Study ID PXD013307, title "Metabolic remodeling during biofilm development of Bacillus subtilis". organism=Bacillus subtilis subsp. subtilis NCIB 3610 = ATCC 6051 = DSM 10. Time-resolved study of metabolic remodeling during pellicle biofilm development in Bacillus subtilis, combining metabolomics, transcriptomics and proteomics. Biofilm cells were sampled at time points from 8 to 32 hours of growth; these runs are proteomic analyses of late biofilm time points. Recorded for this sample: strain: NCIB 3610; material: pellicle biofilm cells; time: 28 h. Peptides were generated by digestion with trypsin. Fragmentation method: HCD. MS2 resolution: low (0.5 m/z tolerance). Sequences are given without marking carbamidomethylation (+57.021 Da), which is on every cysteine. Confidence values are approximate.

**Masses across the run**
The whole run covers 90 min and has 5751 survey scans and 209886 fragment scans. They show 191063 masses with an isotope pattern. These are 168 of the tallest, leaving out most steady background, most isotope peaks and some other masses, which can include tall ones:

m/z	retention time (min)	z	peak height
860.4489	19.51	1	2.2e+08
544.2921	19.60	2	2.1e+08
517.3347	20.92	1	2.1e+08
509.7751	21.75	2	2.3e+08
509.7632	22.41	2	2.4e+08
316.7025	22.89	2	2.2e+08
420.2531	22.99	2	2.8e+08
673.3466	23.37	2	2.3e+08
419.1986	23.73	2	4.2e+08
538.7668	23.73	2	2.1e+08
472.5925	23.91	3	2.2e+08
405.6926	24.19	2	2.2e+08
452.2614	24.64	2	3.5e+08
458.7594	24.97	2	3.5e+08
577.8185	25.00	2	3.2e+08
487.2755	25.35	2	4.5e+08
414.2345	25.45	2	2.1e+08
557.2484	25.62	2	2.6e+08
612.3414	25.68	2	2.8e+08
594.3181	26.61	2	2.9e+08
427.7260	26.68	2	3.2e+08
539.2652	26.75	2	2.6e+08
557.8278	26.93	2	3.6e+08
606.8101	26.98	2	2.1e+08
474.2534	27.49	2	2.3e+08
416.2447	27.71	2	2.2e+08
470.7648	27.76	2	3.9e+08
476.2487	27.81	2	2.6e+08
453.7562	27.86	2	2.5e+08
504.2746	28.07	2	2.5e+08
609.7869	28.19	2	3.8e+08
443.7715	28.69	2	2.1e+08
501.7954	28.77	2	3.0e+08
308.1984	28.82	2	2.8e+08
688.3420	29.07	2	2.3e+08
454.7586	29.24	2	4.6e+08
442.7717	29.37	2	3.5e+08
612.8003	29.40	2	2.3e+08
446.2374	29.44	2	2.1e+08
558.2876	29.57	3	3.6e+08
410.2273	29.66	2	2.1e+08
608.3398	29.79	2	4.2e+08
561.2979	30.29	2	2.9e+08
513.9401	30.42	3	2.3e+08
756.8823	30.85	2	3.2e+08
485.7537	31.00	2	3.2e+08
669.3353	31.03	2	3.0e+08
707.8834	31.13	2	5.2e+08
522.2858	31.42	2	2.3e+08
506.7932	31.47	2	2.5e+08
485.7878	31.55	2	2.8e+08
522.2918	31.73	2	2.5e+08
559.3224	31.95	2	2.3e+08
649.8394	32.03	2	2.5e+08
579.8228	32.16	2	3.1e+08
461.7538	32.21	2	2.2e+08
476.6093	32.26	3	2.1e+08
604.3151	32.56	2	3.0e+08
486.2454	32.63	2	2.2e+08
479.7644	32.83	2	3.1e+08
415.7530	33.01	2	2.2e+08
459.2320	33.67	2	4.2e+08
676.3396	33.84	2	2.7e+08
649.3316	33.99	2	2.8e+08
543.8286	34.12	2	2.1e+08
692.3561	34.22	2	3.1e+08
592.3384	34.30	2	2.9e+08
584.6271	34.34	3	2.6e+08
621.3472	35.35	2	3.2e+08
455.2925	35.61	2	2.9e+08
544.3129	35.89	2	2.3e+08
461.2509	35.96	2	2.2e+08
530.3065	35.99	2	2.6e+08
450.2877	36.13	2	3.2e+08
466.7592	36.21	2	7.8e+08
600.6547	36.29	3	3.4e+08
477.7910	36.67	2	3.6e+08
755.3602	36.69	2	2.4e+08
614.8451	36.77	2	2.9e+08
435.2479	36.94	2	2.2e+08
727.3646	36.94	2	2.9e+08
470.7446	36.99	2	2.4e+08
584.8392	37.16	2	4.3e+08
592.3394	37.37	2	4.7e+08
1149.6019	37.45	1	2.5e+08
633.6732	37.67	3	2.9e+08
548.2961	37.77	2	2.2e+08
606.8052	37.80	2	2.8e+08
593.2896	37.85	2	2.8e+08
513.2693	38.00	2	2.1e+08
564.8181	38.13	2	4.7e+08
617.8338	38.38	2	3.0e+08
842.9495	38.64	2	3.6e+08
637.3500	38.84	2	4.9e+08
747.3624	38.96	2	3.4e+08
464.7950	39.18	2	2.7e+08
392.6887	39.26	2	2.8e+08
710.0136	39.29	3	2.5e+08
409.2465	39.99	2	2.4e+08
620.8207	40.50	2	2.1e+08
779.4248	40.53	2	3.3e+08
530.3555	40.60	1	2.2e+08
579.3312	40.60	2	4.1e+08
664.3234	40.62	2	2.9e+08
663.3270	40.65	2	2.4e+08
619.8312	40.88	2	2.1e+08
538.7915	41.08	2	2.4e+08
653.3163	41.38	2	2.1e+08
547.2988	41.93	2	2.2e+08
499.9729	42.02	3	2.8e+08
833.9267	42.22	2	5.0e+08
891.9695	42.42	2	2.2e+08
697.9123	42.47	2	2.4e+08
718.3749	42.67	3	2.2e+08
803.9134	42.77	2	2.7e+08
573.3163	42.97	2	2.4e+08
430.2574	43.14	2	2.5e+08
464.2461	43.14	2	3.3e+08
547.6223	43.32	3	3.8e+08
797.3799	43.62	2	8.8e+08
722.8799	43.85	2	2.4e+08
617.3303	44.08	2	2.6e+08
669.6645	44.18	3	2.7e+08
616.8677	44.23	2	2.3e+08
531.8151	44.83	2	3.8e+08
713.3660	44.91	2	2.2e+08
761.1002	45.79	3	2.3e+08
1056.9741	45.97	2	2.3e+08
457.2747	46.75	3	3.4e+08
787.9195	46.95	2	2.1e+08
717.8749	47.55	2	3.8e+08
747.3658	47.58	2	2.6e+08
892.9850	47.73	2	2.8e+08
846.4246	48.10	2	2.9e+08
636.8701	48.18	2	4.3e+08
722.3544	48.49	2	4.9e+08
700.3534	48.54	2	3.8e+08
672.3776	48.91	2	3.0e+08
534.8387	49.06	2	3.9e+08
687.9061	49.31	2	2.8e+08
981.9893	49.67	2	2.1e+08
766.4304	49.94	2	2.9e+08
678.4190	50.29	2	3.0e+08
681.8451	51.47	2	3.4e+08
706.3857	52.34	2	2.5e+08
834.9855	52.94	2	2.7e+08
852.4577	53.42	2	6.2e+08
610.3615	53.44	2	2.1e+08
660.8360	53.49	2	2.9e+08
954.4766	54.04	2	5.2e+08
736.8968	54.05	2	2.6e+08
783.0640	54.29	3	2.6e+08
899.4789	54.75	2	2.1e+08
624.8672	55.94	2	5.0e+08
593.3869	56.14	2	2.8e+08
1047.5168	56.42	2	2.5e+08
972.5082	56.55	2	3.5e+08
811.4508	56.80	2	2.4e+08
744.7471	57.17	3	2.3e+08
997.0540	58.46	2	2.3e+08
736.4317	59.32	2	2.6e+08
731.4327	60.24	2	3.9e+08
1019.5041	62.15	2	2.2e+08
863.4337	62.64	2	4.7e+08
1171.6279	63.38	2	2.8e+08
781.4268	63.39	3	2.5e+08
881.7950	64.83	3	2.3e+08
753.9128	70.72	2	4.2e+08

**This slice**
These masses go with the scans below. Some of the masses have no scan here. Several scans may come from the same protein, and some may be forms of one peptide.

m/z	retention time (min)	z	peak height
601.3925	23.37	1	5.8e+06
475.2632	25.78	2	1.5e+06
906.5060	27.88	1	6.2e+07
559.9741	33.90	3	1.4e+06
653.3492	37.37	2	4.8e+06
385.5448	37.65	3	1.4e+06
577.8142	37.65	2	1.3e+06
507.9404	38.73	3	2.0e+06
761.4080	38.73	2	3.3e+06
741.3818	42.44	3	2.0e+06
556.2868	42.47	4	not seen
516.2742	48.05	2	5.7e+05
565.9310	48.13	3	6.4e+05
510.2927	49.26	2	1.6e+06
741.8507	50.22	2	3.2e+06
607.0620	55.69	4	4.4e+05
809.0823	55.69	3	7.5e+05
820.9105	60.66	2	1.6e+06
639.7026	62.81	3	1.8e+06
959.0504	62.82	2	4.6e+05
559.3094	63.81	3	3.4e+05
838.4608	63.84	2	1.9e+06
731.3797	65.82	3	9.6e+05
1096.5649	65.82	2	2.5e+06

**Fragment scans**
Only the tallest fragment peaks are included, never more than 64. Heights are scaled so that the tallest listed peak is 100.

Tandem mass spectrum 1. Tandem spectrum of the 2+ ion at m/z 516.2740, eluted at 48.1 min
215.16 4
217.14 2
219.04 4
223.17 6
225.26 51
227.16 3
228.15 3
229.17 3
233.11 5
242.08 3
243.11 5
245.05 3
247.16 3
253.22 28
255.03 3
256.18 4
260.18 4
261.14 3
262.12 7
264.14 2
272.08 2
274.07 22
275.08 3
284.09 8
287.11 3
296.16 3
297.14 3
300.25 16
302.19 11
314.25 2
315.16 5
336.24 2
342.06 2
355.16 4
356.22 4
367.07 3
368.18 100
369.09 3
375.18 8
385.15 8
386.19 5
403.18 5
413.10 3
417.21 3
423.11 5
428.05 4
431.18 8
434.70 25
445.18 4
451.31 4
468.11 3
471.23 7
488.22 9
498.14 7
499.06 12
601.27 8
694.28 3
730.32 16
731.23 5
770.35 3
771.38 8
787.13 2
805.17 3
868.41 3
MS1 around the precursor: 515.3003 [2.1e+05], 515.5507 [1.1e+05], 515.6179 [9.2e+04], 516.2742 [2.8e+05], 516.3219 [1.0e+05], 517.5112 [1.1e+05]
Candidate: DWEIILDK [0.99]
From: SPbeta prophage-derived uncharacterized protein YopA (yopA, O31937)
Identified fragments: 274.07 (a2), 730.32 (y6), 302.19 (b2), 488.22 (y4), 375.18 (y3), 601.27 (y5), 284.09 (b2-H2O), 431.18 (b3), 471.23 (y4-NH3), 262.12 (y2), 731.23 (y6 isotope), 403.18 (a3), 770.35 (b6), 413.10 (b3-H2O)

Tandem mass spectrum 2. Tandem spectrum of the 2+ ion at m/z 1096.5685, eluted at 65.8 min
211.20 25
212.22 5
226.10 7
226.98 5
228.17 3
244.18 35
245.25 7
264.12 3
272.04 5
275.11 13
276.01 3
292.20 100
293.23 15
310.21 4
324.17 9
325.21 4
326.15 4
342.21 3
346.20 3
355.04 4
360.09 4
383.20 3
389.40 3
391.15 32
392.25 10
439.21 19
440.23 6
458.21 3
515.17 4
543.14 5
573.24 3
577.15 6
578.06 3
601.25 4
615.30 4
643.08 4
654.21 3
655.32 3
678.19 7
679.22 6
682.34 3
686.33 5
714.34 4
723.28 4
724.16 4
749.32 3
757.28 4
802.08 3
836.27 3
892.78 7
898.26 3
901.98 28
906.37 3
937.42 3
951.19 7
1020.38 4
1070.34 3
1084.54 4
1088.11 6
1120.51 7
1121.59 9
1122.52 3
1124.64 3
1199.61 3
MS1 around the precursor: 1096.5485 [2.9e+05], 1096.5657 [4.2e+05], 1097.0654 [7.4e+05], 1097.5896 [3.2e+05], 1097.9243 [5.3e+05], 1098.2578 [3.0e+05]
Candidate: YQVPLIDGWTNNITWFPK [0.99]
From: SPbeta prophage-derived uncharacterized protein YopA (yopA, O31937)
Identified fragments: 292.20 (b2), 244.18 (y2), 391.15 (y3 or b3), 275.11 (b2-NH3), 678.19 (y5), 226.10 (y2-H2O), 1120.51 (y9), 577.15 (y4), 686.33 (a6), 601.25 (b5), 714.34 (b6), 264.12 (a2), 573.24 (a5)

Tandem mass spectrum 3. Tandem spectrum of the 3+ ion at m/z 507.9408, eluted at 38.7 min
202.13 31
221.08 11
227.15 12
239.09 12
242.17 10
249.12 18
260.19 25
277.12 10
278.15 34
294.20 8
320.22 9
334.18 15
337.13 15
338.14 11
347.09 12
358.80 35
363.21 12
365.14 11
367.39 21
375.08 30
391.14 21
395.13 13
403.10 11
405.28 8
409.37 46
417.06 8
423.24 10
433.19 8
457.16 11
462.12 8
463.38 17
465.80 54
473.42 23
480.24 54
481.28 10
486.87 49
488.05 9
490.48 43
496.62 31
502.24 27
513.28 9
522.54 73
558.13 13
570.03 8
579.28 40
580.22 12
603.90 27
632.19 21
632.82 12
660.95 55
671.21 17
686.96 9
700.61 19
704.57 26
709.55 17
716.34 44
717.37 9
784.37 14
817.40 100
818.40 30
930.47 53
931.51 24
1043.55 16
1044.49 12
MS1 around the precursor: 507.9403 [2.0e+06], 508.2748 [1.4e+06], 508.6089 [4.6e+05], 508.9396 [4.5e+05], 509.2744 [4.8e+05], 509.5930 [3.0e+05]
Candidate: NSGGYLITHVGYLK [0.99]
From: SPbeta prophage-derived uncharacterized protein YopA (yopA, O31937)
Identified fragments: 817.40 (y7), 522.54 (y9(2+)), 660.95 (y12(2+)), 480.24 (y4), 465.80 (y8(2+)), 930.47 (y8), 409.37 (y7(2+)), 716.34 (y6), 579.28 (y5), 358.80 (y6(2+)), 202.13 (b2), 818.40 (y7 isotope), 603.90 (y10(2+)), 704.57 (y13(2+)), 260.19 (y2), 931.51 (y8 isotope), 1043.55 (y9), 1044.49 (y9 isotope), 632.82 (y11(2+)), 580.22 (y5 isotope), 481.28 (y4 isotope), 242.17 (y2-H2O), 423.24 (y3), 717.37 (y6 isotope), 462.12 (b5-NH3)

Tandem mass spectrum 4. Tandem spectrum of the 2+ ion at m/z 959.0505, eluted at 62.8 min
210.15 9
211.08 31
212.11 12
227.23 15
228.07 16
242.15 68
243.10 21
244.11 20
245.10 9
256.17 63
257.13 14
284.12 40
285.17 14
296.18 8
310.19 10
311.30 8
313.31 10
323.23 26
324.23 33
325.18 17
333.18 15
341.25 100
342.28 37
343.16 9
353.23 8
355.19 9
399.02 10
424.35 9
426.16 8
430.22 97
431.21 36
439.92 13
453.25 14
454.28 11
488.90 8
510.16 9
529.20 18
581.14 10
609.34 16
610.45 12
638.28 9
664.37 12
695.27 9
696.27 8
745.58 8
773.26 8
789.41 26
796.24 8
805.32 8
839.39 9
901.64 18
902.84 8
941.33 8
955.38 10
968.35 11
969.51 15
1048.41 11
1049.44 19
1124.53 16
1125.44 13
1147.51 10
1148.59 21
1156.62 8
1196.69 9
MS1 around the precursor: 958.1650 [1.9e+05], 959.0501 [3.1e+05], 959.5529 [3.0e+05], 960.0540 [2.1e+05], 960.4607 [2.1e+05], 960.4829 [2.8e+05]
Candidate: LKVPIIEGVYEFVPWK [0.99]
From: SPbeta prophage-derived uncharacterized protein YopA (yopA, O31937)
Identified fragments: 341.25 (b3), 430.22 (y3), 242.15 (b2), 431.21 (y3 isotope), 324.23 (b3-NH3), 323.23 (b3-H2O), 529.20 (y4), 1124.53 (y9), 333.18 (y2), 1125.44 (y9 isotope), 664.37 (b6), 968.35 (y7), 313.31 (a3), 805.32 (y6), 426.16 (b8(2+))

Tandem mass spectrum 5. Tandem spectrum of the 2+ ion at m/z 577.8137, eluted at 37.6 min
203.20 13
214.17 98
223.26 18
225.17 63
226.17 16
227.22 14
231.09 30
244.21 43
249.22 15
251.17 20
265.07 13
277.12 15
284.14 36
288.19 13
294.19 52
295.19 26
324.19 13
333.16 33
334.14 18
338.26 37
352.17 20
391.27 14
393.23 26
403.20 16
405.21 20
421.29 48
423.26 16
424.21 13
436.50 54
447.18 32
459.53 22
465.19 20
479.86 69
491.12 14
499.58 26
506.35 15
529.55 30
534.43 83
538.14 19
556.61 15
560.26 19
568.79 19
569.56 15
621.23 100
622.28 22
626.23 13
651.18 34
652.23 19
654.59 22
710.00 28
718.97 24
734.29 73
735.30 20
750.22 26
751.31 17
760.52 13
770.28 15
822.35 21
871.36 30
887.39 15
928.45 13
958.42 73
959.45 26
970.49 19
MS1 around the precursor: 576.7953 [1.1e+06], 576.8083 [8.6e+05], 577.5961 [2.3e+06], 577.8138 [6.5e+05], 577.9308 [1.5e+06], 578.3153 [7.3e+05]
Candidate: SPSLEHLFPK [0.90]
From: SPbeta prophage-derived uncharacterized protein YopA (yopA, O31937)
Identified fragments: 534.43 (y9(2+)), 244.21 (y2 or a3), 651.18 (b6), 568.79 (prec-H2O(2+)), 970.49 (y8), 770.28 (y6), 391.27 (y3)

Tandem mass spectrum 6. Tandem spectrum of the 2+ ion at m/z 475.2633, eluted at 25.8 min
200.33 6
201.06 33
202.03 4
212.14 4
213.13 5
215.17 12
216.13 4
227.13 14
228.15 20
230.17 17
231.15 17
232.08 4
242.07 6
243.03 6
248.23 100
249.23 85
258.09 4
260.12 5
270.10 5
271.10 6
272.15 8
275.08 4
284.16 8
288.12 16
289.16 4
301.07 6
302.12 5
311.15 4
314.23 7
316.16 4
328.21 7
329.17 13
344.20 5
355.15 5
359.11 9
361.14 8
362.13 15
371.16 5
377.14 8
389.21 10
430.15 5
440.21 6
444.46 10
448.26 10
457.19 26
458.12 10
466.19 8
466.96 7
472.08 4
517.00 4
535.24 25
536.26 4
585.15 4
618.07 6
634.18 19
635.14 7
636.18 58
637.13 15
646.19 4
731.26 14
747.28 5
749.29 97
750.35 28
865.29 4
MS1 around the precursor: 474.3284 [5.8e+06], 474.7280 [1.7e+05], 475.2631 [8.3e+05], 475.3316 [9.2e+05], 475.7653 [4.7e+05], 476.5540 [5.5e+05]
Candidate: SILTSAETK [0.99]
From: SPbeta prophage-derived uncharacterized protein YopA (yopA, O31937)
Identified fragments: 248.23 (y2), 749.29 (y7), 636.18 (y6), 201.06 (b2), 750.35 (y7 isotope), 535.24 (y5), 230.17 (y2-H2O), 637.13 (y6 isotope), 731.26 (y7-H2O), 448.26 (y4), 359.11 (y3-H2O), 466.19 (prec-H2O(2+)), 377.14 (y3), 314.23 (b3), 430.15 (y4-H2O), 536.26 (y5 isotope)

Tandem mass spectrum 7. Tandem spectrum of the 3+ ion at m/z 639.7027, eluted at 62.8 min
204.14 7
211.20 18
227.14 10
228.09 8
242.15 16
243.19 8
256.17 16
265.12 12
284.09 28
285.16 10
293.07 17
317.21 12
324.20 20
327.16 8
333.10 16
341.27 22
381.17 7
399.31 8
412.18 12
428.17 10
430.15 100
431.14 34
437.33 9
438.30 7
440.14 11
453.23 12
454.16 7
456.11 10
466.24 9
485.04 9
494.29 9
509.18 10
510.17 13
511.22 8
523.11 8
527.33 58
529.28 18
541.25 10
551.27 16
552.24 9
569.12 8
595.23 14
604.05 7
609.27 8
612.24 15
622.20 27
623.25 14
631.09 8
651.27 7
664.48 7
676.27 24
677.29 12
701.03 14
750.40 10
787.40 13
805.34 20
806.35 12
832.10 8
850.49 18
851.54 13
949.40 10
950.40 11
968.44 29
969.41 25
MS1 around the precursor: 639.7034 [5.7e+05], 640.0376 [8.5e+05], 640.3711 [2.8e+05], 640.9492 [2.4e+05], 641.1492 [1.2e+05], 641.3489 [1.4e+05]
Same neutral mass as scan 4, at another charge and at about the same time. Shared peaks include that scan's b2, b3, b6, y2, y3, y4, y6 and y7.
Candidate: LKVPIIEGVYEFVPWK [0.99]
From: SPbeta prophage-derived uncharacterized protein YopA (yopA, O31937)
Identified fragments: 430.15 (y3), 431.14 (y3 isotope), 968.44 (y7), 676.27 (y5), 341.27 (b3), 324.20 (b3-NH3), 805.34 (y6), 850.49 (b8), 529.28 (y4), 551.27 (b5), 333.10 (y2), 242.15 (b2), 787.40 (y6-H2O), 851.54 (b8 isotope), 677.29 (y5 isotope), 412.18 (y3-H2O), 806.35 (y6 isotope), 265.12 (y4(2+)), 950.40 (y7-H2O), 664.48 (b6)

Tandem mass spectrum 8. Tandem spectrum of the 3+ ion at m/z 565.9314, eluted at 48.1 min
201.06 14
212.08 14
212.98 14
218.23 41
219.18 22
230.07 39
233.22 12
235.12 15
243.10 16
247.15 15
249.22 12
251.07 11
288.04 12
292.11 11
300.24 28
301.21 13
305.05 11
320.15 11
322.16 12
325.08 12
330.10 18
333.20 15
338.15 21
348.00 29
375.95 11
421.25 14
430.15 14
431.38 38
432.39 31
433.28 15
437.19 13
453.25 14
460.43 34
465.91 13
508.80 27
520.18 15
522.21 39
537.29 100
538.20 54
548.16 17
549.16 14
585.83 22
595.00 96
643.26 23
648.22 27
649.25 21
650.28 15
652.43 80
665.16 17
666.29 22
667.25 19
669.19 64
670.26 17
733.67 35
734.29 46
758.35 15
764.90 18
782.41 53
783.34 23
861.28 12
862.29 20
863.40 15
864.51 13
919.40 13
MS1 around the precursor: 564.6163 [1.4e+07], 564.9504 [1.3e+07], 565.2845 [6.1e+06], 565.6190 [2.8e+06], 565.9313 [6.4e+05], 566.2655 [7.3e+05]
Candidate: DNYDDGPHLFTVFR [0.99]
From: SPbeta prophage-derived uncharacterized protein YopA (yopA, O31937)
Identified fragments: 537.29 (y9(2+)), 595.00 (y10(2+)), 652.43 (y11(2+)), 669.19 (y5), 782.41 (y6), 734.29 (y12(2+)), 522.21 (y4), 230.07 (b2), 460.43 (y7(2+)), 508.80 (y8(2+)), 783.34 (y6 isotope), 670.26 (y5 isotope), 212.98 (b2-NH3), 421.25 (y3), 212.08 (b2-H2O), 919.40 (y7), 322.16 (y2)

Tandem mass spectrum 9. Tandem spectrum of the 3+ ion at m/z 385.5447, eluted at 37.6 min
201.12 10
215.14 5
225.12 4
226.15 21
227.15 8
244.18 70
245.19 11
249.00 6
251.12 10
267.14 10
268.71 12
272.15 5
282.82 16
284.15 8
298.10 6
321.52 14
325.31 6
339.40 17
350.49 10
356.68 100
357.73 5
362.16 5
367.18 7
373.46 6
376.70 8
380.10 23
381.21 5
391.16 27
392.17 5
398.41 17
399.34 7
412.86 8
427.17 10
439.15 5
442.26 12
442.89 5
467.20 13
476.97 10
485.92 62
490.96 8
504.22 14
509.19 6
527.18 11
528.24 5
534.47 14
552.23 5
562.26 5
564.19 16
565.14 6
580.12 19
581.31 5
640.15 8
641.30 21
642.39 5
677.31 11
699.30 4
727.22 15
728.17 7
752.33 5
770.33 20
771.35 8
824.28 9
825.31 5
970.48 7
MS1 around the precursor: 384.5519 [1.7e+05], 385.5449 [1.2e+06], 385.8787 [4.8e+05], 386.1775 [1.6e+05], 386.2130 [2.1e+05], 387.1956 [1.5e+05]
Same neutral mass as scan 5, in a different charge state and at about the same time. Shared peaks include that scan's y3, y6, y8 and y9(2+).
Candidate: SPSLEHLFPK [0.99]
From: SPbeta prophage-derived uncharacterized protein YopA (yopA, O31937)
Identified fragments: 356.68 (y9(3+)), 244.18 (y2), 485.92 (y8(2+)), 391.16 (y3), 641.30 (y5), 226.15 (y2-H2O), 770.33 (y6), 321.52 (y5(2+)), 534.47 (y9(2+)), 504.22 (y4), 442.26 (y7(2+)), 771.35 (y6 isotope), 970.48 (y8), 367.18 (b4-H2O), 272.15 (b3), 642.39 (y5 isotope), 752.33 (y6-H2O), 392.17 (y3 isotope)

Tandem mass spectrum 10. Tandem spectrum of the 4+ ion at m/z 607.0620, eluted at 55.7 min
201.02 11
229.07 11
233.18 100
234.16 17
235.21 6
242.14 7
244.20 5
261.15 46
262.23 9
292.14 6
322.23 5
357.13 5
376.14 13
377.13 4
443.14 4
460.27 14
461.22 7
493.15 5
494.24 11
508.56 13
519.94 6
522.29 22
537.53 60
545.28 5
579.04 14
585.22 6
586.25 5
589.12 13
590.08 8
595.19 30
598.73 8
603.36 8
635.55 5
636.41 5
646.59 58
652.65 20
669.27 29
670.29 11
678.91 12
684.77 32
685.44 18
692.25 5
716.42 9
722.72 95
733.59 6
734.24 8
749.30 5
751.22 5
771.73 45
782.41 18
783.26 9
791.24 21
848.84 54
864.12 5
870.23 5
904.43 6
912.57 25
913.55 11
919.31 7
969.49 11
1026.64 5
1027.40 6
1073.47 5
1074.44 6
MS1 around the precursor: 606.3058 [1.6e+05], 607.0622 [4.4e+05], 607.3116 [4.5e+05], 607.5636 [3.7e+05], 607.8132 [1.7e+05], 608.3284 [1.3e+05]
Compared with scan 8, this peptide measures about 729.45 Da heavier. Recurring here: scan 8's y4, y5, y6, y7, y7(2+), y9(2+), y10(2+) and y11(2+).
Candidate: LFIDIKDNYDDGPHLFTVFR [0.99]
From: SPbeta prophage-derived uncharacterized protein YopA (yopA, O31937)
Identified fragments: 233.18 (a2), 722.72 (y18(3+)), 537.53 (y9(2+)), 646.59 (y16(3+)), 848.84 (y14(2+)), 261.15 (b2), 771.73 (y19(3+)), 684.77 (y17(3+)), 595.19 (y10(2+)), 669.27 (y5), 912.57 (y15(2+)), 522.29 (y4), 791.24 (y13(2+)), 652.65 (y11(2+)), 782.41 (y6), 460.27 (y7(2+)), 670.29 (y5 isotope), 783.26 (y6 isotope), 919.31 (y7), 1026.64 (y17(2+)), 1073.47 (y9), 322.23 (y2)

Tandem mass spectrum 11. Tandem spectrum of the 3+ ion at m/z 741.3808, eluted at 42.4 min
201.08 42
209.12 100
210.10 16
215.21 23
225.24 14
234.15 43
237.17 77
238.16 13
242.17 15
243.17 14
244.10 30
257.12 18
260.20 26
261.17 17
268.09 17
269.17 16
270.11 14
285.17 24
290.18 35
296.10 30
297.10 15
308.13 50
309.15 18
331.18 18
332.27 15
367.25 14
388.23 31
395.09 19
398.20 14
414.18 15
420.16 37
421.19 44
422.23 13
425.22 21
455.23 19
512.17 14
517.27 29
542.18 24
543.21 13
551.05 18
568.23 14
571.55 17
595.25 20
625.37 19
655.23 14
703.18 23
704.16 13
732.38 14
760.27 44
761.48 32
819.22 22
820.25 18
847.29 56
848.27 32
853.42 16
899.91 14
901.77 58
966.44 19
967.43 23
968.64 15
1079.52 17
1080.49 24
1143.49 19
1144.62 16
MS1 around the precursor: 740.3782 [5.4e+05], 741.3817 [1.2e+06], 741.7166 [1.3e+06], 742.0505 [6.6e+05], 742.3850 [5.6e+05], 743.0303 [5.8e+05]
Candidate: HVAIPTLEGYHNEEVIWSK [0.90]
From: SPbeta prophage-derived uncharacterized protein YopA (yopA, O31937)
Identified fragments: 209.12 (a2), 237.17 (b2), 901.77 (y15(2+) or b16(2+)), 308.13 (b3), 421.19 (b4), 234.15 (y2), 420.16 (y3), 290.18 (b3-H2O), 571.55 (y9(2+)), 732.38 (b7), 422.23 (b4 isotope)

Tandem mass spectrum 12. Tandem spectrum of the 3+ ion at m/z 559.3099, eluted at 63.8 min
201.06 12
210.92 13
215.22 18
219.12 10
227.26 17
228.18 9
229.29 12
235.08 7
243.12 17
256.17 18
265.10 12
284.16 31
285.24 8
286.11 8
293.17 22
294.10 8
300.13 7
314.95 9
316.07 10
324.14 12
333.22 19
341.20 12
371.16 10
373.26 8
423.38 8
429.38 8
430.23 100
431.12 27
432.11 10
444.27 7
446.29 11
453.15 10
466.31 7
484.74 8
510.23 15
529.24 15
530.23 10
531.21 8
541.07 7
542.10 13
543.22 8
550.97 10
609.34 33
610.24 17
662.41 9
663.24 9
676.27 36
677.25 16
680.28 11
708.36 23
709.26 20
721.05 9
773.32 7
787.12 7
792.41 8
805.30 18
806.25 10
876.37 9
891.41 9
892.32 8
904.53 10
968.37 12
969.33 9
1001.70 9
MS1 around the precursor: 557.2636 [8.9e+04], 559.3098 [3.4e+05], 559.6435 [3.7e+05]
Relative to scan 7, this peptide measures about 241.18 Da lighter. The peaks in common include scan 7's y2, y3, y4, y4(2+), y5, y6 and y7. Shifted by that mass: that scan's b6 to 423.38 (b4 here), b8 to 609.34 (b6 here).
Candidate: VPIIEGVYEFVPWK [0.99]
From: SPbeta prophage-derived uncharacterized protein YopA (yopA, O31937)
Identified fragments: 430.23 (y3), 676.27 (y5), 609.34 (b6), 431.12 (y3 isotope), 708.36 (b7), 333.22 (y2), 805.30 (y6), 610.24 (b6 isotope), 677.25 (y5 isotope), 529.24 (y4), 968.37 (y7), 265.10 (y4(2+)), 316.07 (y2-NH3), 806.25 (y6 isotope), 969.33 (y7 isotope), 484.74 (y7(2+)), 423.38 (b4)

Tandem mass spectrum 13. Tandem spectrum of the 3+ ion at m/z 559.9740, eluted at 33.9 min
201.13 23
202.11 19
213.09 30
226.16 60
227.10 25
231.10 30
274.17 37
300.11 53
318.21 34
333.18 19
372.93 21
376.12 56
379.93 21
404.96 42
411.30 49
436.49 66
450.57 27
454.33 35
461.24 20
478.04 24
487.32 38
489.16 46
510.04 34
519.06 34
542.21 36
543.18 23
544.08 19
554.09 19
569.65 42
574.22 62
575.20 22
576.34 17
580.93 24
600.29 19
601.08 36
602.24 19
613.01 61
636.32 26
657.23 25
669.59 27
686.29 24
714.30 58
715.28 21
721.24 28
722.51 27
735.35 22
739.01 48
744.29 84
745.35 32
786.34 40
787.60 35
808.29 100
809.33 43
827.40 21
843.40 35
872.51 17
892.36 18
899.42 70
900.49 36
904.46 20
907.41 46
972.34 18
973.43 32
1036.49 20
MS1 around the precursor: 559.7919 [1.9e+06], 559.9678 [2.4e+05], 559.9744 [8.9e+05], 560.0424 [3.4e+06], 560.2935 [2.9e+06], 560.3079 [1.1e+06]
Relative to scan 3, this peptide measures about 156.10 Da heavier. Moved by the same mass, divided by the ion's charge: scan 3's y4 to 636.32 (y5 here), y5 to 735.35 (y6 here), y6 to 872.51 (y7 here), y7 to 973.43 (y8 here), y7(2+) to 487.32 (y8(2+) here).
Candidate: NSGGYLITHVGYLKR [0.99]
From: SPbeta prophage-derived uncharacterized protein YopA (yopA, O31937)
Identified fragments: 739.01 (y13(2+)), 487.32 (y8(2+)), 973.43 (y8), 231.10 (a3), 636.32 (y5), 735.35 (y6), 461.24 (b5-H2O), 554.09 (prec-H2O(3+)), 600.29 (y10(2+)), 872.51 (y7)

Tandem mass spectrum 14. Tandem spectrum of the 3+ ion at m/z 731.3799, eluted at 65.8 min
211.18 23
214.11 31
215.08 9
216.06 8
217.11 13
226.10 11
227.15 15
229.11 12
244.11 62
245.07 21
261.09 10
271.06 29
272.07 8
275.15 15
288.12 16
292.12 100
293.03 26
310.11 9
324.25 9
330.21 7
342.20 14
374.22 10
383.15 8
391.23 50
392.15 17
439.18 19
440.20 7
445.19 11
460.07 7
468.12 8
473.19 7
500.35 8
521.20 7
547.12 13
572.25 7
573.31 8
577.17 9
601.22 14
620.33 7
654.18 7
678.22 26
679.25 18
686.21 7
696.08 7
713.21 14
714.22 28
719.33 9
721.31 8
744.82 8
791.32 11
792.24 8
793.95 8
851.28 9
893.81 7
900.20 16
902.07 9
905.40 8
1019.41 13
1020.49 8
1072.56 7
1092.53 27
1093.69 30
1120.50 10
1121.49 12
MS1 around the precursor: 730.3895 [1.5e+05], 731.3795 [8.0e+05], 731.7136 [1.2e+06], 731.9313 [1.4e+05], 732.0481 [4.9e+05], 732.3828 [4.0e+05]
Same neutral mass as scan 2, in a different charge state and at about the same time. Shared peaks include that scan's b2, b5, b6, y2, y4, y5 and y9.
Candidate: YQVPLIDGWTNNITWFPK [0.99]
From: SPbeta prophage-derived uncharacterized protein YopA (yopA, O31937)
Identified fragments: 292.12 (b2), 244.11 (y2), 391.23 (y3), 714.22 (b6), 678.22 (y5), 392.15 (y3 isotope), 227.15 (y2-NH3), 601.22 (b5), 1019.41 (y8), 226.10 (y2-H2O), 791.32 (y6), 374.22 (y3-NH3 or b3-NH3), 1120.50 (y9), 577.17 (y4), 905.40 (y7), 573.31 (a5), 1020.49 (y8 isotope), 1072.56 (b9)

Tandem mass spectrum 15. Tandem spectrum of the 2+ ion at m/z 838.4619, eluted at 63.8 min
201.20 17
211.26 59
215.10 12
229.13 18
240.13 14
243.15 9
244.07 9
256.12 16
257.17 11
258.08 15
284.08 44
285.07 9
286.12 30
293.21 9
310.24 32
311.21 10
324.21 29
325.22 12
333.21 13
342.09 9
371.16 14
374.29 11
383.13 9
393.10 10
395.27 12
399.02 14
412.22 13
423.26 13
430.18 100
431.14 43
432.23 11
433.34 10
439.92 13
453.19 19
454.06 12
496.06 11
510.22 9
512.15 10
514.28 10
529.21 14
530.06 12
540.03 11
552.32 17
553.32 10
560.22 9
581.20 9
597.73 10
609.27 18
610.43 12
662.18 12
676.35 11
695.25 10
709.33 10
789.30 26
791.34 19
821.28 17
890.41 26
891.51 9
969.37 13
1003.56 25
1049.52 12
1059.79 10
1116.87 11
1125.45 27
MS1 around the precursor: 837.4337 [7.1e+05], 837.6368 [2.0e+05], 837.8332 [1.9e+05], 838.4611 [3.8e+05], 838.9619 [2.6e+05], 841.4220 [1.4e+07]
The same neutral mass as scan 12, at another charge and at about the same time. Shared peaks include that scan's b4, b6, y2, y3, y4 and y5.
Candidate: VPIIEGVYEFVPWK [0.99]
From: SPbeta prophage-derived uncharacterized protein YopA (yopA, O31937)
Identified fragments: 430.18 (y3), 310.24 (b3), 609.27 (b6), 552.32 (b5), 529.21 (y4), 333.21 (y2), 412.22 (y3-H2O), 423.26 (b4), 395.27 (a4), 1049.52 (y8-H2O), 676.35 (y5)

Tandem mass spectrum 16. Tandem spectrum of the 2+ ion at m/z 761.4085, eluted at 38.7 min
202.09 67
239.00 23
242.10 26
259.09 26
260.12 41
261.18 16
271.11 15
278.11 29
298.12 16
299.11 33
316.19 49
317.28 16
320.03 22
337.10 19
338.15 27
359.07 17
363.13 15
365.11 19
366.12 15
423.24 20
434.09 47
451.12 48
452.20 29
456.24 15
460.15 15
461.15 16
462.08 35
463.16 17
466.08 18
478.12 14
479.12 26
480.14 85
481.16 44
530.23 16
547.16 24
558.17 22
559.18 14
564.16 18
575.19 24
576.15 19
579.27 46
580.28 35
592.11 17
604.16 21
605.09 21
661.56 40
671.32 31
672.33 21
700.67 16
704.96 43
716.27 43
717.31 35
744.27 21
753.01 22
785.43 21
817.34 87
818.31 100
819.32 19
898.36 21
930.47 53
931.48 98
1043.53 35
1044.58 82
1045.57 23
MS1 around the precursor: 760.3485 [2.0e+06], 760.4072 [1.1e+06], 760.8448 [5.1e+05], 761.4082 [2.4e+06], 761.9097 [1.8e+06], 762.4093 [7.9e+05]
Same neutral mass as scan 3, in a different charge state and at about the same time. Recurring here: that scan's y2, y3, y4, y5, y6, y7, y8 and y9.
Candidate: NSGGYLITHVGYLK [0.99]
From: SPbeta prophage-derived uncharacterized protein YopA (yopA, O31937)
Identified fragments: 817.34 (y7), 480.14 (y4), 202.09 (b2), 930.47 (y8), 316.19 (b4), 579.27 (y5), 716.27 (y6), 260.12 (y2), 1043.53 (y9), 462.08 (b5-NH3 or y4-H2O), 299.11 (b4-NH3), 242.10 (y2-H2O or b3-NH3), 479.12 (b5), 259.09 (b3), 575.19 (b6-NH3), 423.24 (y3), 564.16 (a6), 592.11 (b6), 461.15 (b5-H2O), 298.12 (b4-H2O)

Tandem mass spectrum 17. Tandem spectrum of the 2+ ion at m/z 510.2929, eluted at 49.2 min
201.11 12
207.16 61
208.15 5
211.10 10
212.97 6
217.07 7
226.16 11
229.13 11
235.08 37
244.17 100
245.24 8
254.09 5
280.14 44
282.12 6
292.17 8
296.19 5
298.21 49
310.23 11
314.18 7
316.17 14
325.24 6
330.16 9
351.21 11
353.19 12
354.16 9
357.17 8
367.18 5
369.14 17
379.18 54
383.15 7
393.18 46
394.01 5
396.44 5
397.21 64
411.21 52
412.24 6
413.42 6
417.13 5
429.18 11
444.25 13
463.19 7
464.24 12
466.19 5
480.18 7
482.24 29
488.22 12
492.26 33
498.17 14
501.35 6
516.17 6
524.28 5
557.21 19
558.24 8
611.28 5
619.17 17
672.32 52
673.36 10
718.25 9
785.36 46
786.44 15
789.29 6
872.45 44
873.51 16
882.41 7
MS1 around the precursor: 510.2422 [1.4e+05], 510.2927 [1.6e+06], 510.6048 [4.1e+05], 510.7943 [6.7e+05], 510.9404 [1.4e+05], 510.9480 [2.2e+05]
Candidate: FSIDLSIPK [0.99]
From: SPbeta prophage-derived uncharacterized protein YopA (yopA, O31937)
Identified fragments: 244.17 (y2), 207.16 (a2), 672.32 (y6), 785.36 (y7), 393.18 (y7(2+)), 872.45 (y8), 235.08 (b2), 557.21 (y5), 786.44 (y7 isotope), 444.25 (y4), 226.16 (y2-H2O), 673.36 (y6 isotope), 330.16 (b3-H2O), 357.17 (y3), 463.19 (b4), 217.07 (b2-H2O), 501.35 (prec-H2O(2+))

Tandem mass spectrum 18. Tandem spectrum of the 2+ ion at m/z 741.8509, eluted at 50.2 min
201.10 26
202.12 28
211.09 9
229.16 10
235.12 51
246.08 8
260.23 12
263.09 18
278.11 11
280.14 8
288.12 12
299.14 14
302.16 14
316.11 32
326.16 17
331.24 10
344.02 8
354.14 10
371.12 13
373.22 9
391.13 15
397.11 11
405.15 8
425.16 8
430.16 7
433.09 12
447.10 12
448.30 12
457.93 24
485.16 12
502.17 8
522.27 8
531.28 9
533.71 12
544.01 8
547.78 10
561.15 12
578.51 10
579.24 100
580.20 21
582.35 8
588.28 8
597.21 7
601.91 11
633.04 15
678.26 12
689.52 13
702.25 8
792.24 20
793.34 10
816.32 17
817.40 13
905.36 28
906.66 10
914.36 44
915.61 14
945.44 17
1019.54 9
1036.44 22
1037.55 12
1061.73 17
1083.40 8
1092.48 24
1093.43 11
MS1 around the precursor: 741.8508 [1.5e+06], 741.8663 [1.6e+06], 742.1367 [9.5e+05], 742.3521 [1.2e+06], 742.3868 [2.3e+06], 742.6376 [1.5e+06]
Candidate: SNNMMINVPGFMK [0.99]
From: SPbeta prophage-derived uncharacterized protein YopA (yopA, O31937)
Identified fragments: 579.24 (y5), 316.11 (b3), 905.36 (y8), 202.12 (b2), 1036.44 (y9), 580.20 (y5 isotope), 792.24 (y7), 299.14 (b3-NH3), 1037.55 (y9 isotope), 678.26 (y6), 288.12 (a3), 447.10 (b4), 561.15 (b5-NH3 or y5-H2O), 278.11 (y2), 793.34 (y7 isotope), 425.16 (y3), 430.16 (b4-NH3)

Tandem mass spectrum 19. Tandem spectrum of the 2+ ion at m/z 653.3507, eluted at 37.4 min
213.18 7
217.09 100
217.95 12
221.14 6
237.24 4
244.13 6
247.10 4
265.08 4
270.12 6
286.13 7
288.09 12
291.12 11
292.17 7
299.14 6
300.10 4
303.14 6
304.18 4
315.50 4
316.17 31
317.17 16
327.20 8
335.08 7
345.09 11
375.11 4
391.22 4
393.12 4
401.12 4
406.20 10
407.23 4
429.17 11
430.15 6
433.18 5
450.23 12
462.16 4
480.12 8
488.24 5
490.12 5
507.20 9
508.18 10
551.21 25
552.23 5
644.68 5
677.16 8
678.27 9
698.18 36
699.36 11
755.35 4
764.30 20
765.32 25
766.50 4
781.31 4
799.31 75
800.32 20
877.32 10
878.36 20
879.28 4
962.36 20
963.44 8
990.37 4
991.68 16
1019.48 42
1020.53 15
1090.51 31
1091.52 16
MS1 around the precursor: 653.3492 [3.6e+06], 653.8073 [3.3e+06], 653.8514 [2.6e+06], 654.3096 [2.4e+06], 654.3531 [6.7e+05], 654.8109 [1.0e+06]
Candidate: SEVLISGITDGSK [0.99]
From: SPbeta prophage-derived uncharacterized protein YopA (yopA, O31937)
Identified fragments: 217.09 (b2), 799.31 (b8), 316.17 (b3), 800.32 (b8 isotope), 764.30 (y8), 288.09 (a3), 429.17 (b4), 291.12 (y3), 406.20 (y4), 877.32 (y9), 507.20 (y5), 490.12 (y5-NH3), 401.12 (a4), 407.23 (y4 isotope), 781.31 (b8-H2O)

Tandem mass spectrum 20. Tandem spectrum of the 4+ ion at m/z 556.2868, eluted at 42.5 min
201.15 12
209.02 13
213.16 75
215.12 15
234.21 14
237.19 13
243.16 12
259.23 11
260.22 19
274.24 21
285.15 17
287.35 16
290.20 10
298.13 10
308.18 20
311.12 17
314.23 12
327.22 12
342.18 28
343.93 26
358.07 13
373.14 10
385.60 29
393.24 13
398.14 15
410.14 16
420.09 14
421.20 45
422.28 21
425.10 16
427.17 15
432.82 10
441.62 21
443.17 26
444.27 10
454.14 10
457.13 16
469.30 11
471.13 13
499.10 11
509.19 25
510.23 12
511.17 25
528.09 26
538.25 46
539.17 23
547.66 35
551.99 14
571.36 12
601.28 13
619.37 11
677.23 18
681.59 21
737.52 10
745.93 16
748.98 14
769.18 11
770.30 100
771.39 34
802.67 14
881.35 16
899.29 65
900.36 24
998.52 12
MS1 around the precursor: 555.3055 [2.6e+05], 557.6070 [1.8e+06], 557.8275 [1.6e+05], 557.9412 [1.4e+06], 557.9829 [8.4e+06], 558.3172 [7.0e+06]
Same neutral mass as scan 11, in a different charge state and at about the same time. Shared peaks include scan 11's b2, b3, b4, y2, y3 and y9(2+).
Candidate: HVAIPTLEGYHNEEVIWSK [0.99]
From: SPbeta prophage-derived uncharacterized protein YopA (yopA, O31937)
Identified fragments: 421.20 (b4), 681.59 (y11(2+)), 308.18 (b3), 745.93 (y12(2+)), 802.67 (y13(2+)), 234.21 (y2), 420.09 (y3), 551.99 (prec-H2O(4+)), 237.19 (b2), 571.36 (y9(2+)), 619.37 (b6), 290.20 (b3-H2O)

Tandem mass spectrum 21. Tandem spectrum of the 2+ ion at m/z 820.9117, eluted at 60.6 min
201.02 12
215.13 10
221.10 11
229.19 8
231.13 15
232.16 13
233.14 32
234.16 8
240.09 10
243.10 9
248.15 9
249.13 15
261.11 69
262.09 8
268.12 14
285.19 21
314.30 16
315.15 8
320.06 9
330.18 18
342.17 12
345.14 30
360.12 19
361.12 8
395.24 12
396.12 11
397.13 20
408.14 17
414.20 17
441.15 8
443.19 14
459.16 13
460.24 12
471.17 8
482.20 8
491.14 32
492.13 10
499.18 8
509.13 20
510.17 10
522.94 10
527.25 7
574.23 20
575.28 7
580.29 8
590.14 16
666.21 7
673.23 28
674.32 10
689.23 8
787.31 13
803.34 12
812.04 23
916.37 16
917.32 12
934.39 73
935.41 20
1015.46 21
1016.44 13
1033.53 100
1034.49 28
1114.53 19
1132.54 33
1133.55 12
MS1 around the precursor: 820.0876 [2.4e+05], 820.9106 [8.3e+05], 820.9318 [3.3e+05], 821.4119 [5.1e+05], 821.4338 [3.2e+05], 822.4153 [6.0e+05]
Candidate: MEFTVVNFVNDLGR [0.99]
From: SPbeta prophage-derived uncharacterized protein YopA (yopA, O31937)
Identified fragments: 1033.53 (y9), 934.39 (y8), 261.11 (b2), 1132.54 (y10), 491.14 (b4-H2O), 233.14 (a2), 345.14 (y3), 673.23 (y6), 1034.49 (y9 isotope), 812.04 (prec-H2O(2+)), 1015.46 (y9-H2O), 509.13 (b4), 935.41 (y8 isotope), 574.23 (y5), 1114.53 (y10-H2O), 408.14 (b3), 590.14 (b5-H2O), 916.37 (y8-H2O), 443.19 (y4-NH3), 803.34 (b7-H2O or y7-NH3), 1133.55 (y10 isotope), 460.24 (y4), 674.32 (y6 isotope), 492.13 (b4-H2O isotope), 243.10 (b2-H2O), 580.29 (a5), 689.23 (b6-H2O), 575.28 (y5 isotope)

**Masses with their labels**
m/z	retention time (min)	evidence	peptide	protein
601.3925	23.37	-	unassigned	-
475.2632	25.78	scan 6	SILTSAETK	yopA
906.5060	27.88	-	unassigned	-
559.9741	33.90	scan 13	NSGGYLITHVGYLKR	yopA
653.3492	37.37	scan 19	SEVLISGITDGSK	yopA
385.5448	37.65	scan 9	SPSLEHLFPK	yopA
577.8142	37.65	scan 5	SPSLEHLFPK	yopA
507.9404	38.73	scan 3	NSGGYLITHVGYLK	yopA
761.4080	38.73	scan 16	NSGGYLITHVGYLK	yopA
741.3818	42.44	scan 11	HVAIPTLEGYHNEEVIWSK	yopA
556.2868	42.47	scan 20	HVAIPTLEGYHNEEVIWSK	yopA
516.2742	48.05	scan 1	DWEIILDK	yopA
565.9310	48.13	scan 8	DNYDDGPHLFTVFR	yopA
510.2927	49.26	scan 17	FSIDLSIPK	yopA
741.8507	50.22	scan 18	SNNMMINVPGFMK	yopA
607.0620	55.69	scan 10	LFIDIKDNYDDGPHLFTVFR	yopA
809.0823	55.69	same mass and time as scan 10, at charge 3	LFIDIKDNYDDGPHLFTVFR	yopA
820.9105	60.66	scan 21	MEFTVVNFVNDLGR	yopA
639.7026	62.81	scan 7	LKVPIIEGVYEFVPWK	yopA
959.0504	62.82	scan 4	LKVPIIEGVYEFVPWK	yopA
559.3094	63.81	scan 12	VPIIEGVYEFVPWK	yopA
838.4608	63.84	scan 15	VPIIEGVYEFVPWK	yopA
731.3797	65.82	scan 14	YQVPLIDGWTNNITWFPK	yopA
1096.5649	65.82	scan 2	YQVPLIDGWTNNITWFPK	yopA

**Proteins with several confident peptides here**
- Scans 1, 2, 3, 4, 5, 6, 7, 8, 9, 10, 11, 12, 13, 14, 15, 16, 17, 18, 19, 20 and 21: 15 peptides of SPbeta prophage-derived uncharacterized protein YopA (yopA, O31937). These scans cover residues 73-98, 109-117, 121-134, 153-160, 175-189, 218-254, 257-266, 344-372 and 419-434 of its 438 residues.